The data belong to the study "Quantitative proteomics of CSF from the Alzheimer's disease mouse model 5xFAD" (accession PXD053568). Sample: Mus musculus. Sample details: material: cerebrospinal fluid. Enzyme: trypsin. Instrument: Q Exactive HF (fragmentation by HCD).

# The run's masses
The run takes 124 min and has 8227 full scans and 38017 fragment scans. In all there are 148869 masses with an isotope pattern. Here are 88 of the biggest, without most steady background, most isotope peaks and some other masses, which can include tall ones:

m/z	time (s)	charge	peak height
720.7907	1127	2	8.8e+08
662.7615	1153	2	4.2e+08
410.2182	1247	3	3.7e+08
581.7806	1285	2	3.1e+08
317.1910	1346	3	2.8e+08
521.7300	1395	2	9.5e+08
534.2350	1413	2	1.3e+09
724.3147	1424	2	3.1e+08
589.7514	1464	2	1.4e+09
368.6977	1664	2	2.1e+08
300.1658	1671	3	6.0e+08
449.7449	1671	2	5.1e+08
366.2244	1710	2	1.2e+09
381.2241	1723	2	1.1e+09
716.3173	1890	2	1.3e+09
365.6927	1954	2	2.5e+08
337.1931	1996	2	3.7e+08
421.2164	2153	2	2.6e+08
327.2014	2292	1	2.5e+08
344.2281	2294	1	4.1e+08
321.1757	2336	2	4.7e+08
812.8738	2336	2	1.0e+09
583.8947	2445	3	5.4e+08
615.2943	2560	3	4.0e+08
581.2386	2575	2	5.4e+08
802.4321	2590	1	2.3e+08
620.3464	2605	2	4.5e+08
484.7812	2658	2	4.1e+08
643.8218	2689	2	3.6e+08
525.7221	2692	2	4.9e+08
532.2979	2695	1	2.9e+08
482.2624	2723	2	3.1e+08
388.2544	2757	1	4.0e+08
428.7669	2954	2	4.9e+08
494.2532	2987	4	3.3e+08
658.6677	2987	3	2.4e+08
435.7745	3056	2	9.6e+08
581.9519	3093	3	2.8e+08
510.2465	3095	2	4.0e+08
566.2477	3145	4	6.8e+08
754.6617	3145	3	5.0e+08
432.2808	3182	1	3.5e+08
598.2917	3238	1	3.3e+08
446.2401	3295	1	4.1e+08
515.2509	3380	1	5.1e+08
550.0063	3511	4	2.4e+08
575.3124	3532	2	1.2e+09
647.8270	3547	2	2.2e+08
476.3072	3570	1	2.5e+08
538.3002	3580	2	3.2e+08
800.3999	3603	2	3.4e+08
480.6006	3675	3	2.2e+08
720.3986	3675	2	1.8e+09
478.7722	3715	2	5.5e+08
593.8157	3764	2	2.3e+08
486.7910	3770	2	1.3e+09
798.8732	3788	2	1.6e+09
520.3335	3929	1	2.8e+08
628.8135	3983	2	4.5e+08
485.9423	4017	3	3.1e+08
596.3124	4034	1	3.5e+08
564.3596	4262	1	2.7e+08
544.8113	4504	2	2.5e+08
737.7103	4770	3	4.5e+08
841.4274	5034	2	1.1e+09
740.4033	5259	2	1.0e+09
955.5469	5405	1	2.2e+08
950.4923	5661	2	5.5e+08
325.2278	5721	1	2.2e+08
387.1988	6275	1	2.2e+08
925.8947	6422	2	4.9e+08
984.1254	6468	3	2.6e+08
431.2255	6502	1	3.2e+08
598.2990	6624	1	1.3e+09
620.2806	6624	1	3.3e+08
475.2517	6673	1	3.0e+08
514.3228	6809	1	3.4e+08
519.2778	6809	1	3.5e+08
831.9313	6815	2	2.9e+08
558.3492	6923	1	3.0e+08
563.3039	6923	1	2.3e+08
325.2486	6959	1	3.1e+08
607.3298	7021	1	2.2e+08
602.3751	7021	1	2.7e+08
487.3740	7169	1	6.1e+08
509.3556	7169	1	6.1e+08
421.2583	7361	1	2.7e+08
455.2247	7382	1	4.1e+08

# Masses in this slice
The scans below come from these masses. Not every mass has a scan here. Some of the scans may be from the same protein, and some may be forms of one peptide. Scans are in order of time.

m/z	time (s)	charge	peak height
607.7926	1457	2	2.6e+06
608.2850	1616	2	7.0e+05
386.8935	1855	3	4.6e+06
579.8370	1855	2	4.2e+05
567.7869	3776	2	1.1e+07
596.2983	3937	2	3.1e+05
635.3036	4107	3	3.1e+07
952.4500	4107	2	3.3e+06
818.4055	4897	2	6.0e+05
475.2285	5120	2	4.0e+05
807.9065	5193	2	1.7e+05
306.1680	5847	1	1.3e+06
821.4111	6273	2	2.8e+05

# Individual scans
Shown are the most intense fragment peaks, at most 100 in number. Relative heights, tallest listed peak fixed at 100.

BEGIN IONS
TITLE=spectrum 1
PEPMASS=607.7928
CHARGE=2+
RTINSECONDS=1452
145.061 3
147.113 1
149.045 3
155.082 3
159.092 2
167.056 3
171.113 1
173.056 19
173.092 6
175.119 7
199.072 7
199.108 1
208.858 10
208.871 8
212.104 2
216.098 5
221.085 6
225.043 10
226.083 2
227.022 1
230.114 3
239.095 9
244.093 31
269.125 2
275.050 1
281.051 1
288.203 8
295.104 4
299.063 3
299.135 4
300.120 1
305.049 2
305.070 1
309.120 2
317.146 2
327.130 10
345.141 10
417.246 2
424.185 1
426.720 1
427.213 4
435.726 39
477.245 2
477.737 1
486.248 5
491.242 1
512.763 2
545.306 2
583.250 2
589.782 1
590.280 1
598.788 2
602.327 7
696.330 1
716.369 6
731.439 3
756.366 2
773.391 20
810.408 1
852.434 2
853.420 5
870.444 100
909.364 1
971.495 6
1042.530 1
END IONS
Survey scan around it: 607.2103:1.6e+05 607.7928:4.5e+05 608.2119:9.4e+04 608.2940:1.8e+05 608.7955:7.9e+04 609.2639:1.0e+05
Candidate sequences:
1. DGATPGNGQELR (confidence 0.99)
Protein: G-protein coupled receptor 37-like 1 (Gpr37l1, Q99JG2)
Fragment matches:
- 870.444: y8
- 435.726: y8++
- 244.093: b3
- 773.391: y7
- 173.056: b2
- 345.141: b4
- 327.130: b4-H2O
- 288.203: y2
- 602.327: y5
- 175.119: y1
- 173.092: internal-AT
- 716.369: y6
- 971.495: y9
- 853.420: y8-NH3
- 216.098: a3
- 486.248: y9++
- 427.213: y8-NH3++
- 155.082: internal-PG
- 230.114: internal-GAT
- 145.061: a2
- 598.788: precursor-H2O++
- 417.246: y3
- 212.104: internal-GAT-H2O
- 512.763: y10-H2O++
- 756.366: y7-NH3
- 583.250: internal-PGNGQE
- 545.306: y4
- 852.434: y8-H2O
- 269.125: internal-PGN
- 477.245: y9-H2O++
- 226.083: b3-H2O
- 317.146: a4
- 424.185: b5-H2O
- 426.720: y8-H2O++
- 477.737: y9-NH3++
- 1042.530: y10
- 199.108: internal-TP
- 171.113: internal-TP-CO
- 909.364: b10-H2O

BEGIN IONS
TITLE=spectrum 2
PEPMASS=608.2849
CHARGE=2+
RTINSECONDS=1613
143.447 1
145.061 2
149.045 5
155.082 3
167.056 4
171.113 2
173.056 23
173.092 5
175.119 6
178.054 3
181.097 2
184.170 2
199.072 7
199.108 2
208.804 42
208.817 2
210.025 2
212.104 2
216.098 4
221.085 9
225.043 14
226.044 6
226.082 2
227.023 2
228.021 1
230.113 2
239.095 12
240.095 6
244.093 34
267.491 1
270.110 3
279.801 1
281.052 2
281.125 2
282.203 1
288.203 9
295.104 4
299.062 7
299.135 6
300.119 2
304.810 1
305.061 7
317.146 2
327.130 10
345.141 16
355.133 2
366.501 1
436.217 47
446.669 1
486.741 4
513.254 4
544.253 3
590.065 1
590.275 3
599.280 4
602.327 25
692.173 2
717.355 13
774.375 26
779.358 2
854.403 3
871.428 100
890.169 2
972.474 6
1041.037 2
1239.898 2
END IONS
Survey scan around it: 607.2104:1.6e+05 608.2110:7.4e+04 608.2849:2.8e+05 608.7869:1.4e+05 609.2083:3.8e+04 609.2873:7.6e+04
Relative to scan 1, the neutral mass is about 0.98 Da heavier. Recurring here: that scan's b2, b3, b4, y1, y2 and y5. Shifted by that mass, divided by the ion's charge: that scan's y6 to 717.355, y7 to 774.375, y8 to 871.428, y8++ to 436.217, y9 to 972.474.
Candidate sequences:
1. DGATPGN[Deamidated]GQELR (confidence 0.99)
Protein: G-protein coupled receptor 37-like 1 (Gpr37l1, Q99JG2)
Fragment matches:
- 871.428: y8
- 436.217: y8++
- 244.093: b3
- 774.375: y7
- 602.327: y5
- 173.056: b2
- 345.141: b4
- 717.355: y6
- 327.130: b4-H2O
- 288.203: y2
- 175.119: y1
- 972.474: y9
- 173.092: internal-AT
- 599.280: precursor-H2O++
- 216.098: a3
- 513.254: y10-H2O++
- 486.741: y9++
- 155.082: internal-PG
- 270.110: internal-PGN[Deamidated]
- 854.403: y8-NH3
- 145.061: a2
- 317.146: a4
- 230.113: internal-GAT
- 181.097: internal-TP-H2O
- 212.104: internal-GAT-H2O
- 199.108: internal-TP
- 226.082: b3-H2O
- 171.113: internal-TP-CO

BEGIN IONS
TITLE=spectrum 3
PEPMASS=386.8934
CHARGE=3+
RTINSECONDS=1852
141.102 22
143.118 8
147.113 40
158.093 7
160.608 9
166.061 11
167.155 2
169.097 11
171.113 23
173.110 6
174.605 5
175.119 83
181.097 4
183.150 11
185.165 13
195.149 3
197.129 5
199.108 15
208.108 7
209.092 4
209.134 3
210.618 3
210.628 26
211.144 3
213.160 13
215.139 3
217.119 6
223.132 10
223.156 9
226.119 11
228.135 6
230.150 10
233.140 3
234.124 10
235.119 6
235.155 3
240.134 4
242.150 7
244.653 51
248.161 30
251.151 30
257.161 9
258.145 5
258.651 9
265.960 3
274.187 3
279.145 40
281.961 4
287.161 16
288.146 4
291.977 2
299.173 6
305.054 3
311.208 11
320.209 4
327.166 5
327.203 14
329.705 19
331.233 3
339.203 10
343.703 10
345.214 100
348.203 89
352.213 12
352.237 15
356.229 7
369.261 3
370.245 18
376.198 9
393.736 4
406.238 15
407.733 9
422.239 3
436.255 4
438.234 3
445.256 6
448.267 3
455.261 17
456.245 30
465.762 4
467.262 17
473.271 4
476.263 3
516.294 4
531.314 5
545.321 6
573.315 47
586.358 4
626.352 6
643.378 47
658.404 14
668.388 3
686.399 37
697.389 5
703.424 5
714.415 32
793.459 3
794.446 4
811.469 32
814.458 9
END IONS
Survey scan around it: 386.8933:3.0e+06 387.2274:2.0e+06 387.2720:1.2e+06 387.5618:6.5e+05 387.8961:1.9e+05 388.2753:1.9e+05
Candidate sequences:
1. PIHPAGLQPTK (confidence 0.99)
Protein: G-protein coupled receptor 37-like 1 (Gpr37l1, Q99JG2)
Fragment matches:
- 345.214: y3
- 348.203: b3
- 643.378: y6
- 573.315: b6
- 147.113: y1
- 686.399: b7
- 811.469: y8
- 714.415: y7
- 456.245: y4-NH3
- 248.161: y2
- 251.151: internal-IH
- 171.113: internal-GL
- 141.102: internal-PA-CO
- 455.261: y4-H2O
- 467.262: internal-PAGLQ
- 287.161: b6++
- 199.108: internal-PT
- 406.238: y8++
- 327.203: y3-H2O
- 658.404: a7
- 183.150: a2
- 169.097: internal-PA
- 226.119: internal-QP
- 230.150: y2-H2O
- 223.132: b4++
- 339.203: internal-LQP
- 343.703: b7++
- 258.651: b5++
- 223.156: internal-IH-CO
- 407.733: b8++
- 814.458: b8
- 143.118: internal-GL-CO
- 242.150: internal-LQ
- 173.110: y3++
- 626.352: y6-NH3
- 545.321: a6
- 235.119: internal-HP
- 299.173: internal-GLQ
- 445.256: b4
- 228.135: y4-H2O++
- 531.314: y10++
- 327.166: internal-QPT
- 697.389: y7-NH3
- 174.605: b3++
- 465.762: y9-H2O++
- 516.294: b5
- 586.358: y5
- 473.271: y4
- 181.097: internal-PT-H2O
- 320.209: a3
- 794.446: y8-NH3
- 211.144: b2
- 668.388: b7-H2O
- 793.459: y8-H2O

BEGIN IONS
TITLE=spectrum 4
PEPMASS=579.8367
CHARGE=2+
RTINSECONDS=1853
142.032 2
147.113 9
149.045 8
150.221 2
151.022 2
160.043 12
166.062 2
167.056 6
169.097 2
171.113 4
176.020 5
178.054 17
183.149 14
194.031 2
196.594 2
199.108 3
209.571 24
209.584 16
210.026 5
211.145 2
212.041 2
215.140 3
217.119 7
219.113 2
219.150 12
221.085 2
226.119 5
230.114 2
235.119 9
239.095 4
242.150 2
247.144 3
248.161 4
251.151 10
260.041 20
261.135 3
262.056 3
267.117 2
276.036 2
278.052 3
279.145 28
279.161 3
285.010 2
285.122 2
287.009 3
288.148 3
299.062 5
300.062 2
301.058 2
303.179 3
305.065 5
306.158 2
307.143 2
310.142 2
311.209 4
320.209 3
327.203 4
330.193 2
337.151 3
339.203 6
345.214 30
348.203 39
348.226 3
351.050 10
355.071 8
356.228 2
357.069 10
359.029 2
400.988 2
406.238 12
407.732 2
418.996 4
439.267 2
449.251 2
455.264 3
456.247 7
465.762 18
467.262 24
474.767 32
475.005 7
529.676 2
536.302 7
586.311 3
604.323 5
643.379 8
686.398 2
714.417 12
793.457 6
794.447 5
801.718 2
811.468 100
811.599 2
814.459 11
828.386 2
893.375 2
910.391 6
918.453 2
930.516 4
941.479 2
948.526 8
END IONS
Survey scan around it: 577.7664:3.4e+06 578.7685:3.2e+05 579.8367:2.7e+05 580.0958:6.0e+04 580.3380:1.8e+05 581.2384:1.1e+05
The same neutral mass as scan 3, in a different charge state and at about the same time. Shared peaks include scan 3's b8++, y1, y2, y3, y6, y7, y8 and y8++.
Candidate sequences:
1. PIHPAGLQPTK (confidence 0.99)
Protein: G-protein coupled receptor 37-like 1 (Gpr37l1, Q99JG2)
Fragment matches:
- 811.468: y8
- 348.203: b3
- 474.767: y9++
- 345.214: y3
- 467.262: internal-PAGLQ
- 465.762: y9-H2O++
- 183.149: a2
- 714.417: y7
- 406.238: y8++
- 814.459: b8
- 251.151: internal-IH
- 235.119: internal-HP
- 147.113: y1
- 948.526: y9
- 643.379: y6
- 456.247: y4-NH3
- 793.457: y8-H2O
- 339.203: internal-LQP
- 794.447: y8-NH3
- 226.119: internal-QP
- 248.161: y2
- 171.113: internal-GL
- 930.516: y9-H2O
- 327.203: y3-H2O
- 455.264: y4-H2O
- 199.108: internal-PT
- 320.209: a3
- 211.145: b2
- 169.097: internal-PA
- 330.193: b3-H2O
- 407.732: b8++
- 686.398: b7
- 306.158: internal-HPA
- 242.150: internal-LQ

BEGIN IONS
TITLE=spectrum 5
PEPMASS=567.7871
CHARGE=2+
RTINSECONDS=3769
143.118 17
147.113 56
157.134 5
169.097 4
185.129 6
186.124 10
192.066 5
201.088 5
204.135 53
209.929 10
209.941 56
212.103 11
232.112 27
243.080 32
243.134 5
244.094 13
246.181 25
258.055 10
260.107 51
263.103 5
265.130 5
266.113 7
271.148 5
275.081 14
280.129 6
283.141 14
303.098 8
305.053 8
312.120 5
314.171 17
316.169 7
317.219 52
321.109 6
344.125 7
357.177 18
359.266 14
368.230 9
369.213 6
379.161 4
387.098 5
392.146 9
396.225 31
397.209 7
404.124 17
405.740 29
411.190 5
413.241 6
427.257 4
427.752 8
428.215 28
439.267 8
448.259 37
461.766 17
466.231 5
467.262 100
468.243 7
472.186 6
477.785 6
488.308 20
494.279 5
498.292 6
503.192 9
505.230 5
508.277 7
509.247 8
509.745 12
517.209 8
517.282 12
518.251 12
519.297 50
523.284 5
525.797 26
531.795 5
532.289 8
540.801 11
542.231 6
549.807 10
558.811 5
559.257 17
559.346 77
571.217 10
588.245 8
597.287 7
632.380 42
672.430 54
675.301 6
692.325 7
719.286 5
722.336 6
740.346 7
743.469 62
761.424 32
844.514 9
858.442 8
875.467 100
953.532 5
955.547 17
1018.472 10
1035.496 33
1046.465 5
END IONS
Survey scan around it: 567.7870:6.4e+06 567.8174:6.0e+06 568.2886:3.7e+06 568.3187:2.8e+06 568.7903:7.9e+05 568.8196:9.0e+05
Candidate sequences:
1. VC[Carbamidomethyl]NELAMLGK (confidence 0.99)
Protein: Vitamin D-binding protein (Gc, P21614)
Fragment matches:
- 875.467: y8
- 147.113: y1
- 204.135: y2
- 317.219: y3
- 260.107: b2
- 519.297: y5
- 632.380: y6
- 448.259: y4
- 1035.496: y9
- 761.424: y7
- 428.215: internal-NELA
- 232.112: a2
- 357.177: internal-NEL
- 404.124: internal-C[Carbamidomethyl]NE
- 314.171: internal-ELA
- 518.251: y9++
- 1018.472: y9-NH3
- 186.124: y2-H2O
- 503.192: b4
- 509.247: y9-H2O++
- 858.442: y8-NH3
- 517.209: internal-C[Carbamidomethyl]NEL
- 316.169: internal-LAM

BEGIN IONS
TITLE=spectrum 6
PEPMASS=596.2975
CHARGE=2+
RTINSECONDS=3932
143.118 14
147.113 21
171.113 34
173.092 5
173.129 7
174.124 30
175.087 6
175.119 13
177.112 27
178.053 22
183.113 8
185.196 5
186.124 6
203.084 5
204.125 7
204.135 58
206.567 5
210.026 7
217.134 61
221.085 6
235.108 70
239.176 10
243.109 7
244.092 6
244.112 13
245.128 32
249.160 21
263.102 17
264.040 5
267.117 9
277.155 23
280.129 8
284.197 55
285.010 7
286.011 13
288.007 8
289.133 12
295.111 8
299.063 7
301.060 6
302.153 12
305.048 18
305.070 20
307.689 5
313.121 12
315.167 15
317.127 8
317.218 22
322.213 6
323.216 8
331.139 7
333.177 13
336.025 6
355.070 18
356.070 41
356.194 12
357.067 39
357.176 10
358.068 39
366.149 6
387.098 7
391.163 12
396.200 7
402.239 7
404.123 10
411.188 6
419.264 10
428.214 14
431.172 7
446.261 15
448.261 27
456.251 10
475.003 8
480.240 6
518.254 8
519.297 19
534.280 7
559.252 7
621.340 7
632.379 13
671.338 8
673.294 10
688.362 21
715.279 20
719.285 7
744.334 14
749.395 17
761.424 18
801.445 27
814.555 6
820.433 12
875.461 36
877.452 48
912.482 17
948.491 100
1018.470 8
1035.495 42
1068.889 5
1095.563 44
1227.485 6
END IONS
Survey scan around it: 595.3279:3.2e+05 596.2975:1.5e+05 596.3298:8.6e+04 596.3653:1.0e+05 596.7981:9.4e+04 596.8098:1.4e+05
Against scan 5, the neutral mass is about 57.02 Da heavier. Shared peaks include that scan's y3, y4, y5, y6, y7, y8, y9 and y9++. Shifted by that mass: scan 5's b2 to 317.127.
Candidate sequences:
1. [Carbamidomethyl]-VC[Carbamidomethyl]NELAMLGK (confidence 0.85)
Protein: Vitamin D-binding protein (Gc, P21614)
Fragment matches:
- 204.135: y2
- 1035.495: y9
- 875.461: y8
- 448.261: y4
- 317.218: y3
- 147.113: y1
- 519.297: y5
- 761.424: y7
- 744.334: b6
- 632.379: y6
- 289.133: a2
- 673.294: b5
- 317.127: b2
- 1018.470: y9-NH3
- 518.254: y9++
- 431.172: b3
- 186.124: y2-H2O

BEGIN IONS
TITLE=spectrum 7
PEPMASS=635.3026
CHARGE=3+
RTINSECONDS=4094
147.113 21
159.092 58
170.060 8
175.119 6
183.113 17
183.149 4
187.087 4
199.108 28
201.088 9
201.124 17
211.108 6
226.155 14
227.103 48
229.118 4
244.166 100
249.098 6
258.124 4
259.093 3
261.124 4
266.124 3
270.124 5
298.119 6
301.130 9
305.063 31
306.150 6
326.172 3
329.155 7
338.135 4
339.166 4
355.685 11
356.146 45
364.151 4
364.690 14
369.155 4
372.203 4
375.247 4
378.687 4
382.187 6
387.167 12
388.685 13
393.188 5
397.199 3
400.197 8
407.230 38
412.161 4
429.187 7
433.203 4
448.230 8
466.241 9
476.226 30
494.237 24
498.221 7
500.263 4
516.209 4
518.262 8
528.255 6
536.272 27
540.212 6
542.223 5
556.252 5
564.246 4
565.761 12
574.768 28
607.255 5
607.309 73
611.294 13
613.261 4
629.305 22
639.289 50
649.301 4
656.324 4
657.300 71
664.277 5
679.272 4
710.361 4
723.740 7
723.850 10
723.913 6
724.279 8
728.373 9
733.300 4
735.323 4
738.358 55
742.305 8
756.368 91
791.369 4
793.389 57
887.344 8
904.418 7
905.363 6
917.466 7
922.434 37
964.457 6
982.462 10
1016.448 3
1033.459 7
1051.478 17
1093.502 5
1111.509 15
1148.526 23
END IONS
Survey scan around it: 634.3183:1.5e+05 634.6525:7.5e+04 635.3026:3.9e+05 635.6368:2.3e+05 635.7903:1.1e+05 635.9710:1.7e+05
Candidate sequences:
1. EVQHYVPEEWAEYPK (confidence 0.99)
Protein: G-protein coupled receptor 37-like 1 (Gpr37l1, Q99JG2)
Fragment matches:
- 244.166: y2
- 756.368: b6
- 607.309: y5
- 657.300: b5
- 159.092: immonium W
- 793.389: y6
- 738.358: b6-H2O
- 639.289: b5-H2O
- 227.103: internal-PE
- 356.146: internal-PEE
- 407.230: y3
- 922.434: y7
- 476.226: b4-H2O
- 574.768: y9++
- 199.108: internal-PE-CO
- 536.272: y4
- 494.237: b4
- 1148.526: y9
- 629.305: a5
- 147.113: y1
- 201.124: a2
- 1051.478: y8
- 1111.509: b9
- 226.155: y2-H2O
- 388.685: y6-NH3++
- 387.167: internal-EWA
- 565.761: y9-H2O++
- 982.462: b8
- 728.373: a6
- 201.088: internal-AE
- 466.241: a4
- 301.130: internal-HY
- 518.262: y4-H2O
- 400.197: internal-HYV
- 742.305: internal-PEEWAE
- 1033.459: y8-H2O
- 904.418: y7-H2O
- 429.187: internal-QHY
- 329.155: b5++
- 964.457: b8-H2O
- 528.255: internal-VQHY
- 211.108: b2-H2O
- 556.252: b9++
- 542.223: internal-PEEW
- 1093.502: b9-H2O
- 516.209: internal-EEWA
- 338.135: internal-PEE-H2O
- 613.261: internal-PEEWA
- 364.151: internal-AEY
- 339.166: b3-H2O
- 378.687: b6++
- 258.124: internal-WA
- 649.301: b10++
- 229.118: b2
- 261.124: internal-YP
- 369.155: internal-EWA-H2O
- 397.199: y6++
- 266.124: internal-QH
- 326.172: internal-VPE
- 259.093: internal-EE

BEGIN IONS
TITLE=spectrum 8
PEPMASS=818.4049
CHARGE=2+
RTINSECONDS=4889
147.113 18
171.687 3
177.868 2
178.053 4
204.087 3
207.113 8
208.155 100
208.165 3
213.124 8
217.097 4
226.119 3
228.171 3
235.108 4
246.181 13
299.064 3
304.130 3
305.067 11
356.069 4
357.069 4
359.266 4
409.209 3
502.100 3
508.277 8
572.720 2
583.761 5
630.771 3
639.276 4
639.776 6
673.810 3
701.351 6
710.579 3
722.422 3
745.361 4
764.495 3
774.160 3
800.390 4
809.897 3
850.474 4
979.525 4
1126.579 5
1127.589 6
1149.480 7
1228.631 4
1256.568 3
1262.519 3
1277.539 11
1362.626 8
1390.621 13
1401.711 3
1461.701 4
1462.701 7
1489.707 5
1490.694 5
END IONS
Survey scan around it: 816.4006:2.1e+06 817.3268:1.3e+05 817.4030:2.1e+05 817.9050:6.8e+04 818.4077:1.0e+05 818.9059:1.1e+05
Candidate sequences: unassigned

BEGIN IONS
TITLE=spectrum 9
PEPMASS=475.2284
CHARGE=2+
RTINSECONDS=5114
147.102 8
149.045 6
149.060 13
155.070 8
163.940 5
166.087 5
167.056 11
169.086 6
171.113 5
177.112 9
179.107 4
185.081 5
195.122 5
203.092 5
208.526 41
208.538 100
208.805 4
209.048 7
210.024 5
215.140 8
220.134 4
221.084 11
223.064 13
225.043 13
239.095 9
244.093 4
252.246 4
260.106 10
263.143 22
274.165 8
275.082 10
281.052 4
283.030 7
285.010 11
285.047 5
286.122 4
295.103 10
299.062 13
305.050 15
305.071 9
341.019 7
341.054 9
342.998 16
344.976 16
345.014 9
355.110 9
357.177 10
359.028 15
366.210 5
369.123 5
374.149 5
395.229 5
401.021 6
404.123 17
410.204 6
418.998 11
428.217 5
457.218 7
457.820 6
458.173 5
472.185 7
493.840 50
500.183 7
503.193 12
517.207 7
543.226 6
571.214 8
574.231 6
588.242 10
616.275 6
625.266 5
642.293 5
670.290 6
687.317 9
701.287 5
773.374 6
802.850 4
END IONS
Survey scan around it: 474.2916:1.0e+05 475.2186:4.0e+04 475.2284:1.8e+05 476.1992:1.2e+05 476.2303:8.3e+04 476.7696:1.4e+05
Compared with scan 5, this peptide measures about 185.12 Da lighter. Shared peaks include that scan's b2 and b4. Shifted by that mass: that scan's y4 to 263.143 (y2 here).
Candidate sequences:
1. VC[Carbamidomethyl]NELAML (confidence 0.55)
Protein: Vitamin D-binding protein (Gc, P21614), if the peptide is right
Fragment matches:
- 263.143: y2
- 503.193: b4
- 260.106: b2
- 687.317: b6
- 670.290: b6-NH3
- 616.275: b5
- 374.149: b3

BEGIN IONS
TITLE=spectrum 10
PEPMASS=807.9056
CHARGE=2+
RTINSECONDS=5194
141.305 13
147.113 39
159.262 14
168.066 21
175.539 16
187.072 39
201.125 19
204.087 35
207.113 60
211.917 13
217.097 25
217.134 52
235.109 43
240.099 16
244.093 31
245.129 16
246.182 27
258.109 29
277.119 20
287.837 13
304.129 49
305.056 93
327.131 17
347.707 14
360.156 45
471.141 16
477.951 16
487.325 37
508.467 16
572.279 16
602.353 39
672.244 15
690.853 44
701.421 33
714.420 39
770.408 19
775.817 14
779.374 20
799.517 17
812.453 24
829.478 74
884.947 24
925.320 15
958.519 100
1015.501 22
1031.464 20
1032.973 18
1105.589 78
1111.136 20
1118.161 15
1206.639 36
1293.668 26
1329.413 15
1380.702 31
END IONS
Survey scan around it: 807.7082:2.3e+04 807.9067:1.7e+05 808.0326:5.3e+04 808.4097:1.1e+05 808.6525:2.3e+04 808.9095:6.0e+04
Candidate sequences:
1. FSSSTFEQVN[Deamidated]QLVK (confidence 0.98)
Protein: Vitamin D-binding protein (Gc, P21614)
Fragment matches:
- 958.519: y8
- 1105.589: y9
- 829.478: y7
- 207.113: a2
- 304.129: b3-H2O
- 690.853: y12++
- 235.109: b2
- 147.113: y1
- 602.353: y5
- 487.325: y4
- 1206.639: y10
- 701.421: y6
- 1380.702: y12
- 244.093: internal-N[Deamidated]Q
- 258.109: internal-EQ
- 246.182: y2
- 1293.668: y11
- 217.097: b2-H2O
- 812.453: y7-NH3
- 277.119: internal-FE
- 240.099: internal-EQ-H2O

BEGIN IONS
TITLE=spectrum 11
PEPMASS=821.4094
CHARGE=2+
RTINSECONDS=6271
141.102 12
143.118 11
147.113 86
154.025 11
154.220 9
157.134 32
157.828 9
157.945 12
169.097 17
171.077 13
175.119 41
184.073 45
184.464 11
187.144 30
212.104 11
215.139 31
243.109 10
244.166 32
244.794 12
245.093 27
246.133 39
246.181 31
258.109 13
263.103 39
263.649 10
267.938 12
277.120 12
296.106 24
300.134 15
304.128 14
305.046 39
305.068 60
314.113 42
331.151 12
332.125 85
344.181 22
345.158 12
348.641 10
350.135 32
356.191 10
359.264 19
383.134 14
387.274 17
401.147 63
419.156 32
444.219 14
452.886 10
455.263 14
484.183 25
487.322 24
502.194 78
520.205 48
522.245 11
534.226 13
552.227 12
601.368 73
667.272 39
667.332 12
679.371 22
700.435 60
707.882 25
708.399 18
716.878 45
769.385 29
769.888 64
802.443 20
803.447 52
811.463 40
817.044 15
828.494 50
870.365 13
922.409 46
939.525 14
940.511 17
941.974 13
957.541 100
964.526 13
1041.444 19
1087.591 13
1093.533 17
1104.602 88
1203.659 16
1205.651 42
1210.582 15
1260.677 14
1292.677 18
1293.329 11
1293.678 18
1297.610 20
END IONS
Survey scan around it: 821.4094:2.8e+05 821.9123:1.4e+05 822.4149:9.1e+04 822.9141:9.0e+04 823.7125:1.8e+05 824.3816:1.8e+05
Relative to scan 10, the neutral mass is about 27.01 Da heavier. Recurring here: that scan's y1, y2 and y4.
Candidate sequences:
1. [Formyl]-FSSSTFEQVNQLVK (confidence 0.65)
2. FS[Formyl]SSTFEQVNQLVK (confidence 0.25)
These differ only in where the modification sits.
Protein: Vitamin D-binding protein (Gc, P21614)
Fragment matches, taking the likeliest candidate:
- 957.541: y8
- 1104.602: y9
- 147.113: y1
- 332.125: b3-H2O
- 601.368: y5
- 700.435: y6
- 828.494: y7
- 520.205: b5-H2O
- 1205.651: y10
- 811.463: y7-NH3
- 667.272: b6-H2O
- 263.103: b2
- 350.135: b3
- 419.156: b4-H2O
- 246.181: y2
- 245.093: b2-H2O
- 487.322: y4
- 1041.444: b9
- 359.264: y3
- 1293.678: y11 13C
- 1292.677: y11
- 940.511: y8-NH3
- 939.525: y8-H2O
- 455.263: internal-VNQL
- 258.109: internal-EQ
- 277.120: internal-FE
- 356.191: internal-NQL
- 243.109: internal-NQ

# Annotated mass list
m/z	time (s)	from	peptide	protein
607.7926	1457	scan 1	DGATPGNGQELR	Gpr37l1
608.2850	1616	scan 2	DGATPGN[Deamidated]GQELR	Gpr37l1
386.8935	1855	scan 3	PIHPAGLQPTK	Gpr37l1
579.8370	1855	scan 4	PIHPAGLQPTK	Gpr37l1
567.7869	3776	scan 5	VC[Carbamidomethyl]NELAMLGK	Gc
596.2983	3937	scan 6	[Carbamidomethyl]-VC[Carbamidomethyl]NELAMLGK	Gc
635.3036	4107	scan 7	EVQHYVPEEWAEYPK	Gpr37l1
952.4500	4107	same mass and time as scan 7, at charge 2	EVQHYVPEEWAEYPK	Gpr37l1
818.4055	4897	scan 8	unlabelled	-
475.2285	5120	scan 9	VC[Carbamidomethyl]NELAML (uncertain)	Gc, if the peptide is right
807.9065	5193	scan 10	FSSSTFEQVN[Deamidated]QLVK	Gc
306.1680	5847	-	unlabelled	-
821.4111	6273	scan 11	[Formyl]-FSSSTFEQVNQLVK (site uncertain)	Gc

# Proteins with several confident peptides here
- Scans 1, 2, 3, 4 and 7: 3 peptides of G-protein coupled receptor 37-like 1 (Gpr37l1, Q99JG2). These scans cover residues 55-80 and 92-103 of its 481 residues.
- Scans 5, 6, 10 and 11: 2 peptides of Vitamin D-binding protein (Gc, P21614). These scans cover residues 28-37 and 52-65 of its 476 residues. Scan 9 may belong here too.